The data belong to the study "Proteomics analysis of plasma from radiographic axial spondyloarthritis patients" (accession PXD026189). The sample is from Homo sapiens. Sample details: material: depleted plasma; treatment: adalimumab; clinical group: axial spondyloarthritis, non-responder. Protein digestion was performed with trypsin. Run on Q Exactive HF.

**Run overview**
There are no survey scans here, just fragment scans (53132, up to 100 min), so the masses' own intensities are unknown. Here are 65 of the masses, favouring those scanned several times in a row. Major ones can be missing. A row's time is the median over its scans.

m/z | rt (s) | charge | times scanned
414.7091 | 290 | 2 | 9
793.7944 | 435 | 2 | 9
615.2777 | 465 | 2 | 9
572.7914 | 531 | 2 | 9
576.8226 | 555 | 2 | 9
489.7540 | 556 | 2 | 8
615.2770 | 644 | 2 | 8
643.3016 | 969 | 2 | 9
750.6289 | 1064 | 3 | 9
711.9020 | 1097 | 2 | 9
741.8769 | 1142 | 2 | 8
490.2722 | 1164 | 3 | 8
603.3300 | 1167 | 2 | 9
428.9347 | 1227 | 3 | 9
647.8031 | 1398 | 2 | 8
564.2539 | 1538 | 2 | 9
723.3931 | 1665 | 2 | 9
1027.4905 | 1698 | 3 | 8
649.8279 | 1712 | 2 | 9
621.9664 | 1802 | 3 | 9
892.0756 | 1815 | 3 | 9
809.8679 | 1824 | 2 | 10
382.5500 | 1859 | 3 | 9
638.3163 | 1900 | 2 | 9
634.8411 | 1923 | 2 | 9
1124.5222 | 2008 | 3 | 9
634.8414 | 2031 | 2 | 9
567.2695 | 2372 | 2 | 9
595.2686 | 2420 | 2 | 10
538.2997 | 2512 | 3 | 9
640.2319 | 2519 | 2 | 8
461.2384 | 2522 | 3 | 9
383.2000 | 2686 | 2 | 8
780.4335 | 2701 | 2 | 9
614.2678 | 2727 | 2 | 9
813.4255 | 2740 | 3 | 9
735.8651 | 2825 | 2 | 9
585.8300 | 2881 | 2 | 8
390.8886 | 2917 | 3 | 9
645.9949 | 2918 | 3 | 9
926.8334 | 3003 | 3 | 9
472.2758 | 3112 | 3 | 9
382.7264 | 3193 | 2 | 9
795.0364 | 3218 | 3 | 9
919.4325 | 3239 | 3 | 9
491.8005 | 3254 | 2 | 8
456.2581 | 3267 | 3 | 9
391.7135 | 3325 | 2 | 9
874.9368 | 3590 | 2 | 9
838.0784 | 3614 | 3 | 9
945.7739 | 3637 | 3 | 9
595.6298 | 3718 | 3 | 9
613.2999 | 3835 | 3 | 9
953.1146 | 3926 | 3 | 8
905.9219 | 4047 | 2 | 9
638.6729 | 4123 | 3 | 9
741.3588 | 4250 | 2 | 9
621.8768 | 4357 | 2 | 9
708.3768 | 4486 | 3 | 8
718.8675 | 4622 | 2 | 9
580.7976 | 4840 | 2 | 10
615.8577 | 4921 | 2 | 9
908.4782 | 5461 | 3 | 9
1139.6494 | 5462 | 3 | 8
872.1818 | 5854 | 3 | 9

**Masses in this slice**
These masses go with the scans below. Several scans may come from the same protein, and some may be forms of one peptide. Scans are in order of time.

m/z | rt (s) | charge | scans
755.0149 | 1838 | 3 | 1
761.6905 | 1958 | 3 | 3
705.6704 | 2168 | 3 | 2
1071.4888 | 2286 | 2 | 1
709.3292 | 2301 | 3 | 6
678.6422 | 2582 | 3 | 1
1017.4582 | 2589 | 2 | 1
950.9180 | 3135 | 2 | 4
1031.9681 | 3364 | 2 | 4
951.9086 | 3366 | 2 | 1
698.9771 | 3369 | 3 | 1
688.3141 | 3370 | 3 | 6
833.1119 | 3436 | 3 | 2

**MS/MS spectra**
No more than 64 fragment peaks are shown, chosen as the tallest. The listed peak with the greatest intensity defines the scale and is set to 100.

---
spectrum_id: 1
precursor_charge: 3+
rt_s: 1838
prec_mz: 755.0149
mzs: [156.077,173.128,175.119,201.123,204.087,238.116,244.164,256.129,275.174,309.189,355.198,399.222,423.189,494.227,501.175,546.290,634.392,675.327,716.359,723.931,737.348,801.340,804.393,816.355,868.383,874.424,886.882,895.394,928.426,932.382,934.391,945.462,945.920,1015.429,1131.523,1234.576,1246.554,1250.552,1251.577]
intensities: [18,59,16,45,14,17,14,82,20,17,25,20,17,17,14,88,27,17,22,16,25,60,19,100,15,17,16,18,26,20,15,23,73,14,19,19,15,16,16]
Assigned peaks:
156.077	y1
173.128	int TV-CO
201.123	int TV
256.129	b3-H2O
355.198	b4-H2O
501.175	int PC(+57.02)QD
546.290	y4
675.327	y5
816.355	y13++
874.424	y7
886.882	y15-NH3++
895.394	y15++
928.426	y8-NH3
945.462	y8
945.920	y16++
1131.523	y9
1246.554	y10
Call: ATTVTGTPC(+57.02)QDWAAQEPHRH [0.99]
From: Plasminogen (PLG, P00747)

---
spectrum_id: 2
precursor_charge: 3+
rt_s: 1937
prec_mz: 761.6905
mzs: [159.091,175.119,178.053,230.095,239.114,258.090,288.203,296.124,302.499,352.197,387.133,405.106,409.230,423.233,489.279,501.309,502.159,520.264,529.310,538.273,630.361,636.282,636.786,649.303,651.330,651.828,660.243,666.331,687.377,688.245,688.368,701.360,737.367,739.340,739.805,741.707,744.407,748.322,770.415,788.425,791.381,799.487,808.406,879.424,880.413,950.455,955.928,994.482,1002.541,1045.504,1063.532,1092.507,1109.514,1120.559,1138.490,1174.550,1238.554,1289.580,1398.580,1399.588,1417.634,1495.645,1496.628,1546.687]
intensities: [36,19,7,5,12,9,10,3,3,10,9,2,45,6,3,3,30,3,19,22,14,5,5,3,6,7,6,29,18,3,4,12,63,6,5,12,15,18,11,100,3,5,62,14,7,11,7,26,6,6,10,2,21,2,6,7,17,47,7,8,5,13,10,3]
Assigned peaks:
159.091	imm W
175.119	y1
230.095	int PC(+57.02)-CO
258.090	int PC(+57.02)
387.133	int PC(+57.02)Q(+0.98)
405.106	int C(+57.02)Q(+0.98)D
409.230	y3
502.159	int PC(+57.02)Q(+0.98)D
520.264	y4-H2O
529.310	b5
538.273	y4
630.361	b6
636.282	b12-H2O++
636.786	b12-H2O++ isotope
649.303	y5-NH3
666.331	y5
687.377	b7
737.367	y6
739.805	y12-NH3++
748.322	y12++
770.415	b8-H2O
788.425	b8
791.381	y7-NH3
808.406	y7
994.482	y8
1045.504	b10
1109.514	y9
1174.550	b11
1238.554	y10
1289.580	b12
1398.580	y11
1399.588	y11 isotope
1495.645	y12
1546.687	b14
Call: RATTVTGTPC(+57.02)Q(+0.98)DWAAQEPHR [0.99]
From: Plasminogen (PLG, P00747)

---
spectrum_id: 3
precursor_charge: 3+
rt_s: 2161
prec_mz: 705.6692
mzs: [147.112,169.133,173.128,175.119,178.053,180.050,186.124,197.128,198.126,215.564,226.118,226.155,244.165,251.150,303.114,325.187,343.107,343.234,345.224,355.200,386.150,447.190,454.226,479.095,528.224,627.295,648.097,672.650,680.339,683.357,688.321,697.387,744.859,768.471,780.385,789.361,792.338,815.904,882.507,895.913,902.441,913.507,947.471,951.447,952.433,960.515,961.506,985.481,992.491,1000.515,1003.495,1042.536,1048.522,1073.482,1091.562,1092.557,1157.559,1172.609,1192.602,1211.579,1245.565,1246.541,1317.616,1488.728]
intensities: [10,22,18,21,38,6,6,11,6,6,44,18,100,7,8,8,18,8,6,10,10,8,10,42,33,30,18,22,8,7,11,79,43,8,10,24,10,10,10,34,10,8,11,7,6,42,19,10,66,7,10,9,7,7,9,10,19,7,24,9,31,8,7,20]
Assigned peaks:
147.112	y1
169.133	a2
197.128	b2
226.155	y2-H2O
244.165	y2
303.114	int C(+57.02)AA
325.187	b3
355.200	y3-H2O
386.150	int PQC(+57.02)
447.190	int PSFD
454.226	int PQVE
528.224	int PQC(+57.02)AA
627.295	b6
672.650	y18+++
697.387	y6
744.859	y13++
780.385	y14++
815.904	y15++
882.507	y8
895.913	y16++
1042.536	y9
1073.482	b10
1157.559	y10
1488.728	y13
Call: VPQC(+57.02)AAPSFDC(+57.02)GKPQVEPK [0.99]
From: Plasminogen (PLG, P00747)

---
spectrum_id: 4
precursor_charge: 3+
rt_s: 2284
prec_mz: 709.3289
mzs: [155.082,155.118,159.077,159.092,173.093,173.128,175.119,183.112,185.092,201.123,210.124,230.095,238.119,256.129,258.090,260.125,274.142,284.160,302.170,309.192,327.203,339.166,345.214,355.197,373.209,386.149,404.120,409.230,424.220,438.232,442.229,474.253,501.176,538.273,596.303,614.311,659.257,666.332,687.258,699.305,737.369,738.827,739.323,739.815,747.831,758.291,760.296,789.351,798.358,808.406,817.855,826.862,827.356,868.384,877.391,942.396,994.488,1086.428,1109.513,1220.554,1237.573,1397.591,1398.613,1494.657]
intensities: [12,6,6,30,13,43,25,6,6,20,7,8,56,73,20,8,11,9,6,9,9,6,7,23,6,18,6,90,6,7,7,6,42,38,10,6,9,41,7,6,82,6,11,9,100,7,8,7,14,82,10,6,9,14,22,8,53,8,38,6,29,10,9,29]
Against scan 1, the neutral mass is about 137.06 Da lighter. Shifted by that mass: that scan's y4 to 409.230 (y3 here), y5 to 538.273 (y4 here), y7 to 737.369 (y6 here), y8 to 808.406 (y7 here), y9 to 994.488 (y8 here).
Assigned peaks:
155.082	b2-H2O
159.077	int TG
159.092	imm W
173.093	b2
173.128	int TV-CO
175.119	y1
183.112	int TV-H2O
201.123	int TV
230.095	int PC(+57.02)-CO
256.129	b3-H2O
258.090	int PC(+57.02)
260.125	int TGT
274.142	b3
284.160	int TTV-H2O
302.170	int TTV
345.214	a4
355.197	b4-H2O
373.209	b4
386.149	int PC(+57.02)Q
409.230	y3
474.253	b5
501.176	int PC(+57.02)QD
538.273	y4
614.311	b7-H2O
666.332	y5
687.258	int PC(+57.02)QDW
699.305	y11++
737.369	y6
738.827	y12-H2O++
739.323	y12-NH3++
747.831	y12++
758.291	int PC(+57.02)QDWA
789.351	y13-H2O++
798.358	y13++
808.406	y7
817.855	y14-H2O++
826.862	y14++
868.384	y15-H2O++
877.391	y15++
994.488	y8
1109.513	y9
1220.554	y10-NH3
1237.573	y10
1397.591	y11
1494.657	y12
Call: ATTVTGTPC(+57.02)QDWAAQEPHR [0.99]
From: Plasminogen (PLG, P00747)

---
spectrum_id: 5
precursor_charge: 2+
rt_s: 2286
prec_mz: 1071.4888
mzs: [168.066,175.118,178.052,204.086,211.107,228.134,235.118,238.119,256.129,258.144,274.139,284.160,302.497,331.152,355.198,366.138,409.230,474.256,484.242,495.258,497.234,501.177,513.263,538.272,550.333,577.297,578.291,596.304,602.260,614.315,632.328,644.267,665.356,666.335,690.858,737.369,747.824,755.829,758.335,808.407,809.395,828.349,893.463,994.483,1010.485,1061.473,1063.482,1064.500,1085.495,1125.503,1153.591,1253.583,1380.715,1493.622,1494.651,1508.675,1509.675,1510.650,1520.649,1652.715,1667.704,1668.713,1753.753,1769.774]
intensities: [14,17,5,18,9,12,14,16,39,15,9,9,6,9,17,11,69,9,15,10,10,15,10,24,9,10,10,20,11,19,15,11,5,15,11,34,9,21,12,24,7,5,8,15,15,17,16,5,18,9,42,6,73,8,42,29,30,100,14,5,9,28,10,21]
Compared with scan 4, the neutral mass is about 16.00 Da heavier. Recurring here: scan 4's b3, b5, y1, y3, y4, y5, y6 and y7. Shifted by that mass, divided by the ion's charge: that scan's y8 to 1010.485, y9 to 1125.503, y10 to 1253.583, y12 to 1510.650, y12++ to 755.829.
Assigned peaks:
175.118	y1
235.118	int PH
256.129	b3-H2O
258.144	int VTG
274.139	b3
355.198	b4-H2O
409.230	y3
474.256	b5
501.177	int PC(+57.02)QD
513.263	b6-H2O
538.272	y4
614.315	b7-H2O
632.328	b7
666.335	y5
737.369	y6
755.829	y12++
808.407	y7
1010.485	y8
1125.503	y9
1253.583	y10
1493.622	y12-NH3
1510.650	y12
1668.713	y14
1769.774	y15
Call: ATTVTGTPC(+57.02)QDW(+15.99)AAQEPHR [0.70]
From: Plasminogen (PLG, P00747), if the peptide is right

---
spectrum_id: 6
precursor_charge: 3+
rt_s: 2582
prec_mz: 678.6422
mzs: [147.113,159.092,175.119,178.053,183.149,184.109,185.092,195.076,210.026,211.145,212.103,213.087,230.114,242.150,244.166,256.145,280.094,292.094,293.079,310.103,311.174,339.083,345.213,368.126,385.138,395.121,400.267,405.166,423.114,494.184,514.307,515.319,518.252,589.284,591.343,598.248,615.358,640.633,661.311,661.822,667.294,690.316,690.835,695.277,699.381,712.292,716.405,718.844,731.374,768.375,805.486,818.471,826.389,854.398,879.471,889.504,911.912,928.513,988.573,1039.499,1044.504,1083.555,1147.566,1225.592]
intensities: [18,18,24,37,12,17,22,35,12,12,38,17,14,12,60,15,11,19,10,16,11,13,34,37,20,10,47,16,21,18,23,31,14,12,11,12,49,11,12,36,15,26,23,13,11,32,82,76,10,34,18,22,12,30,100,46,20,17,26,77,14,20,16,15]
Assigned peaks:
147.113	y1
159.092	imm W
184.109	a2
185.092	int PD-CO
195.076	b2-NH3
212.103	b2
213.087	int PD
310.103	b3-NH3
311.174	int VGGP
385.138	int PDGD
400.267	y3
514.307	y4
598.248	b6
615.358	y5
640.633	y17+++
661.822	y10++
699.381	y6-NH3
712.292	b8
716.405	y6
718.844	y12++
768.375	y13++
854.398	y15++
879.471	y7
911.912	y16++
1039.499	y8
1225.592	y9
Call: NPDGDVGGPWC(+57.02)YTTNPRK [0.99]
From: Plasminogen (PLG, P00747)

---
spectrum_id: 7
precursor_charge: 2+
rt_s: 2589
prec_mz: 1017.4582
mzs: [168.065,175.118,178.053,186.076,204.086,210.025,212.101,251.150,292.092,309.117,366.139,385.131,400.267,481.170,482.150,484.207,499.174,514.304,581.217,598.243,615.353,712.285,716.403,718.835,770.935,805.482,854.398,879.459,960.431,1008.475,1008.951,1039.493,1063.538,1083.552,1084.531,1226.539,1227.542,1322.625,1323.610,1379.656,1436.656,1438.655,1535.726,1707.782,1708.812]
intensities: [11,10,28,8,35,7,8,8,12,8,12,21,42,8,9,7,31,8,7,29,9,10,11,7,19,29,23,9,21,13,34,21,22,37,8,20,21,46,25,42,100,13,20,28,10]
The same neutral mass as scan 6, in a different charge state and at about the same time. Shared peaks include scan 6's y3, y4, y5, y6, y7, y8, y12++ and y15++.
Assigned peaks:
212.101	b2
309.117	b3-H2O
366.139	b4-H2O
385.131	int PDGD
400.267	y3
481.170	b5-H2O
482.150	b5-NH3
499.174	b5
514.304	y4
581.217	b6-NH3
598.243	b6
615.353	y5
712.285	b8
716.403	y6
718.835	y12++
854.398	y15++
879.459	y7
960.431	y17++
1008.951	precursor-NH3++
1039.493	y8
1322.625	y10
1379.656	y11
1436.656	y12
1535.726	y13
1707.782	y15
Call: NPDGDVGGPWC(+57.02)YTTNPRK [0.99]
From: Plasminogen (PLG, P00747)

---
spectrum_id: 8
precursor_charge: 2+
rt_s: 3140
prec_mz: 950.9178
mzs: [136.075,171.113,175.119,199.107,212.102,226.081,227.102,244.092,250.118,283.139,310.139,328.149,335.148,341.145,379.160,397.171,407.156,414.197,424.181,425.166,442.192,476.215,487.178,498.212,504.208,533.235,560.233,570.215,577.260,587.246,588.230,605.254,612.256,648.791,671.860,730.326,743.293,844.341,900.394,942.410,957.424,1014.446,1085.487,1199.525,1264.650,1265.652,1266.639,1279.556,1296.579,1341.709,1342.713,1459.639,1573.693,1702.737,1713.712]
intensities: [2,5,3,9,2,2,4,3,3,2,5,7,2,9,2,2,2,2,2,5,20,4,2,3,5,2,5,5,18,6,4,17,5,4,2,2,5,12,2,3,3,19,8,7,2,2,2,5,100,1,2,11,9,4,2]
Assigned peaks:
136.075	imm Y
171.113	a2
175.119	y1
199.107	b2
212.102	int PN
226.081	int EN-H2O
227.102	int PE
244.092	int EN
283.139	int PNA
310.139	b3-H2O
328.149	b3
335.148	y2
341.145	int PEN
407.156	int ENY
414.197	a4
424.181	b4-H2O
425.166	b4-NH3
442.192	b4
498.212	y3
504.208	int PENY
577.260	a5
587.246	b5-H2O
588.230	b5-NH3
605.254	b5
612.256	y4
648.791	y11++
730.326	y12++
743.293	y5
844.341	y6
900.394	y15++
942.410	precursor-NH3++
957.424	y7
1014.446	y8
1085.487	y9
1199.525	y10
1279.556	y11-NH3
1296.579	y11
1459.639	y12
1573.693	y13
1702.737	y14
Call: TPENYPNAGLTMNYC(+57.02)R [0.99]
From: Plasminogen (PLG, P00747)

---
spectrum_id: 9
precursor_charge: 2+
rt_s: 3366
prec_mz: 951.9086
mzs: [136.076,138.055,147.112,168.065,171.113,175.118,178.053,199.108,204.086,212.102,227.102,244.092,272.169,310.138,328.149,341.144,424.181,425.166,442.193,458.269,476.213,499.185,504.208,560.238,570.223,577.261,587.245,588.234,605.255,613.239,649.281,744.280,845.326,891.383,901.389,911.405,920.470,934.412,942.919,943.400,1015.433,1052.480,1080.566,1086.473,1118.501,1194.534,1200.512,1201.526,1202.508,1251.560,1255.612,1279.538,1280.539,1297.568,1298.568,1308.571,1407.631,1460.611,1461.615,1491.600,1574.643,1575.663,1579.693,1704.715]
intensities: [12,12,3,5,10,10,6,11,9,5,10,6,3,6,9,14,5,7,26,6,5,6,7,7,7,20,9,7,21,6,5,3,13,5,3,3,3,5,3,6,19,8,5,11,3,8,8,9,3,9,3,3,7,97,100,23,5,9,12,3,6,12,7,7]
Assigned peaks:
136.076	imm Y
171.113	a2
175.118	y1
199.108	b2
212.102	int PN
227.102	int PE
244.092	int EN
310.138	b3-H2O
328.149	b3
341.144	int PEN
424.181	b4-H2O
425.166	b4-NH3
442.193	b4
504.208	int PENY
577.261	a5
587.245	b5-H2O
588.234	b5-NH3
605.255	b5
613.239	y4
649.281	y11++
744.280	y5
845.326	y6
1015.433	y8
1086.473	y9
1200.512	y10
1280.539	y11-NH3
1297.568	y11
1298.568	y11 isotope
Call: TPENYPNAGLTMN(+0.98)YC(+57.02)R at M+1 [0.80]
From: Plasminogen (PLG, P00747), if the peptide is right

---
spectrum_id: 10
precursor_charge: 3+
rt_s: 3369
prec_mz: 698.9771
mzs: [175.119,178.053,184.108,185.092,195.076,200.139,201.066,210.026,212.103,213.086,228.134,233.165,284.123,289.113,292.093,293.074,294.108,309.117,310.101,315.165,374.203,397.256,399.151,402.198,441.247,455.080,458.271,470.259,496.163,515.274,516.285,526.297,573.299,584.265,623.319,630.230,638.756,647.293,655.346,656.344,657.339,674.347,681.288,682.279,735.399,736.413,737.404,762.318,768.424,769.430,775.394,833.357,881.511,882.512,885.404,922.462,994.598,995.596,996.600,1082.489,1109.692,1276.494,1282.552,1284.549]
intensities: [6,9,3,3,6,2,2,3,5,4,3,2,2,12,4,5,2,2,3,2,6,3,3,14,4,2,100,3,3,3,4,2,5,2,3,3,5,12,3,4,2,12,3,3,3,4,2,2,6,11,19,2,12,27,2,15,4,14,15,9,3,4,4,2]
Assigned peaks:
175.119	y1
184.108	a2
185.092	int PS
195.076	b2-NH3
212.103	b2
213.086	int PD
284.123	int PDA
309.117	b3-H2O
310.101	b3-NH3
315.165	int ADK
399.151	int PDAD
441.247	y4-NH3
458.271	y4
496.163	b5-NH3
573.299	y5
584.265	int PDADKG
674.347	y6
681.288	b7-NH3
775.394	y7
922.462	y8
1082.489	y9
1282.552	y10-H2O
Call: NPDADKGPW(+31.99)C(+57.02)FTTDPSVR [0.40]
From: Plasminogen (PLG, P00747), if the peptide is right

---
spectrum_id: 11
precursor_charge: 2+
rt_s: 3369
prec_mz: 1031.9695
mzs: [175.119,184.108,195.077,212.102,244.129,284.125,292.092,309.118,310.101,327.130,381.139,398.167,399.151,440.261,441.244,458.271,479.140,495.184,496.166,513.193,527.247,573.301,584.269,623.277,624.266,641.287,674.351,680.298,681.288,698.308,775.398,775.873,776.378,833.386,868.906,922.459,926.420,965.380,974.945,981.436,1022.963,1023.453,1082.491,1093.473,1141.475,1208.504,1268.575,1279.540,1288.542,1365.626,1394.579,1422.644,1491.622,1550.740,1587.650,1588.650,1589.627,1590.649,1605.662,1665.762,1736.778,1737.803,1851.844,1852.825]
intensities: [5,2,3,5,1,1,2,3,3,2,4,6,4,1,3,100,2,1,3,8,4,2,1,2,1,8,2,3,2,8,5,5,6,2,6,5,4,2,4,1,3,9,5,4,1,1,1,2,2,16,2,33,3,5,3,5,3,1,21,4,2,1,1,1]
Assigned peaks:
175.119	y1
184.108	a2
195.077	b2-NH3
212.102	b2
244.129	int DK
284.125	int PDA
309.118	b3-H2O
310.101	b3-NH3
327.130	b3
381.139	b4-NH3
398.167	b4
399.151	int PDAD
440.261	y4-H2O
441.244	y4-NH3
458.271	y4
495.184	b5-H2O
496.166	b5-NH3
513.193	b5
527.247	int PDADK
573.301	y5
584.269	int PDADKG
623.277	b6-H2O
624.266	b6-NH3
641.287	b6
674.351	y6
680.298	b7-H2O
681.288	b7-NH3
698.308	b7
775.398	y7
775.873	y13++
776.378	y13++ isotope
833.386	y14++
868.906	y15++
922.459	y8
926.420	y16++
974.945	y17++
981.436	b9
1022.963	precursor-H2O++
1023.453	precursor-NH3++
1082.491	y9
1141.475	b10
1268.575	y10
1288.542	b11
1365.626	y11
1422.644	y12
1550.740	y13
1587.650	b14-H2O
1588.650	b14-H2O isotope
1605.662	b14
1665.762	y14
1851.844	y16
Call: NPDADKGPWC(+57.02)FTTDPSVR [0.99]
From: Plasminogen (PLG, P00747)

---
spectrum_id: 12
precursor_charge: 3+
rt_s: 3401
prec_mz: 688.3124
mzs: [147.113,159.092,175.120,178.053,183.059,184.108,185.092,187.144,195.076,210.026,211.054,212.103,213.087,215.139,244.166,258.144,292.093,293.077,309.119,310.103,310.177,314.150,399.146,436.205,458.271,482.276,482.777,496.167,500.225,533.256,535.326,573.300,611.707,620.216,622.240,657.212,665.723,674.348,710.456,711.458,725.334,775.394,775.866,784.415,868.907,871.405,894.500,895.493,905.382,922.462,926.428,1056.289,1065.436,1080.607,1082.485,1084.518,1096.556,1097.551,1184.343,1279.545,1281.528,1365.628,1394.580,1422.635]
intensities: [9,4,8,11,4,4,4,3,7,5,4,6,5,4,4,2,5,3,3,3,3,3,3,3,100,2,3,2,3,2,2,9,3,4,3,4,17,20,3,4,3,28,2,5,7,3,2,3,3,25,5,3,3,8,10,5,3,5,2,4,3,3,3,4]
Same neutral mass as scan 11, in a different charge state. The peaks in common include scan 11's y7, y8, y9, y11, y12, y13++, y15++ and y16++.
Assigned peaks:
159.092	imm W
175.120	y1
184.108	a2
185.092	int PS
195.076	b2-NH3
212.103	b2
213.087	int PD
309.119	b3-H2O
310.103	b3-NH3
458.271	y4
496.167	b5-NH3
573.300	y5
674.348	y6
775.394	y7
775.866	y13++
868.907	y15++
922.462	y8
926.428	y16++
1082.485	y9
1365.628	y11
1422.635	y12
Call: NPDADKGPWC(+57.02)FTTDPSVR [0.99]
From: Plasminogen (PLG, P00747)

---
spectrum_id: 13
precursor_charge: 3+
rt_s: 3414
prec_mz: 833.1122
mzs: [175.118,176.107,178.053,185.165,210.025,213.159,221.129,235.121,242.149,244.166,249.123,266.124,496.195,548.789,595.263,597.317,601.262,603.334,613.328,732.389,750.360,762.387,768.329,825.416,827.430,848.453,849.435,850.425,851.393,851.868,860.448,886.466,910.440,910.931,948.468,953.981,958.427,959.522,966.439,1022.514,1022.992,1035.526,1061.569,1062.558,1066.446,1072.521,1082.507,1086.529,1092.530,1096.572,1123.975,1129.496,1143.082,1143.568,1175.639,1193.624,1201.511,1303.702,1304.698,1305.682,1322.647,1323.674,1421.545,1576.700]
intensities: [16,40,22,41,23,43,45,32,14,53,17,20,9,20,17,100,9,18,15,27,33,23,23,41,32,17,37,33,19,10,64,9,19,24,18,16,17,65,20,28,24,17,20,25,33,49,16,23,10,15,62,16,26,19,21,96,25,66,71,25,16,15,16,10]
Assigned peaks:
175.118	y1
185.165	a2
213.159	b2
242.149	int LGA
266.124	int HQ
548.789	y9++
597.317	y10++
732.389	y6
762.387	y20+++
825.416	y14++
827.430	precursor-NH3+++
848.453	b8
860.448	y7
953.981	y16++
959.522	y8
1022.514	y17++
1062.558	b10
1086.529	y19++
1096.572	y9
1143.082	y20++
1175.639	b11
1193.624	y10
1304.698	b12
1322.647	y11
Call: VILGAHQEVN(+0.98)LEPHVQEIEVSR [0.55]; alternatively VILGAHQ(+0.98)EVNLEPHVQEIEVSR [0.40]
The peaks do not settle the modification site.
From: Plasminogen (PLG, P00747)

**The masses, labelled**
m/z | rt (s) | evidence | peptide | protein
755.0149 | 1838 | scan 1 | ATTVTGTPC(+57.02)QDWAAQEPHRH | PLG
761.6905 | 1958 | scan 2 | RATTVTGTPC(+57.02)Q(+0.98)DWAAQEPHR | PLG
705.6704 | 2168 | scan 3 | VPQC(+57.02)AAPSFDC(+57.02)GKPQVEPK | PLG
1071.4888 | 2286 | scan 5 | ATTVTGTPC(+57.02)QDW(+15.99)AAQEPHR (uncertain) | PLG, if the peptide is right
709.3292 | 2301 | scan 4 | ATTVTGTPC(+57.02)QDWAAQEPHR | PLG
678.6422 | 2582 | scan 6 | NPDGDVGGPWC(+57.02)YTTNPRK | PLG
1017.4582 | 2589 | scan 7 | NPDGDVGGPWC(+57.02)YTTNPRK | PLG
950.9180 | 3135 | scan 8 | TPENYPNAGLTMNYC(+57.02)R | PLG
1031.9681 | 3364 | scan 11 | NPDADKGPWC(+57.02)FTTDPSVR | PLG
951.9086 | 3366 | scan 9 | TPENYPNAGLTMN(+0.98)YC(+57.02)R at M+1 (uncertain) | PLG, if the peptide is right
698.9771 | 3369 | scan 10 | NPDADKGPW(+31.99)C(+57.02)FTTDPSVR (only a guess) | PLG, if the peptide is right
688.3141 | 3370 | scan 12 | NPDADKGPWC(+57.02)FTTDPSVR | PLG
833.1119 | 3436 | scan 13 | VILGAHQEVN(+0.98)LEPHVQEIEVSR (site uncertain) | PLG

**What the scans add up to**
- Scans 1, 2, 3, 4, 6, 7, 8, 11, 12 and 13: 8 peptides of Plasminogen (PLG, P00747). These scans cover residues 412-445, 493-513, 533-550, 557-575 and 635-656 of its 810 residues. Scans 5, 9 and 10 may belong here too.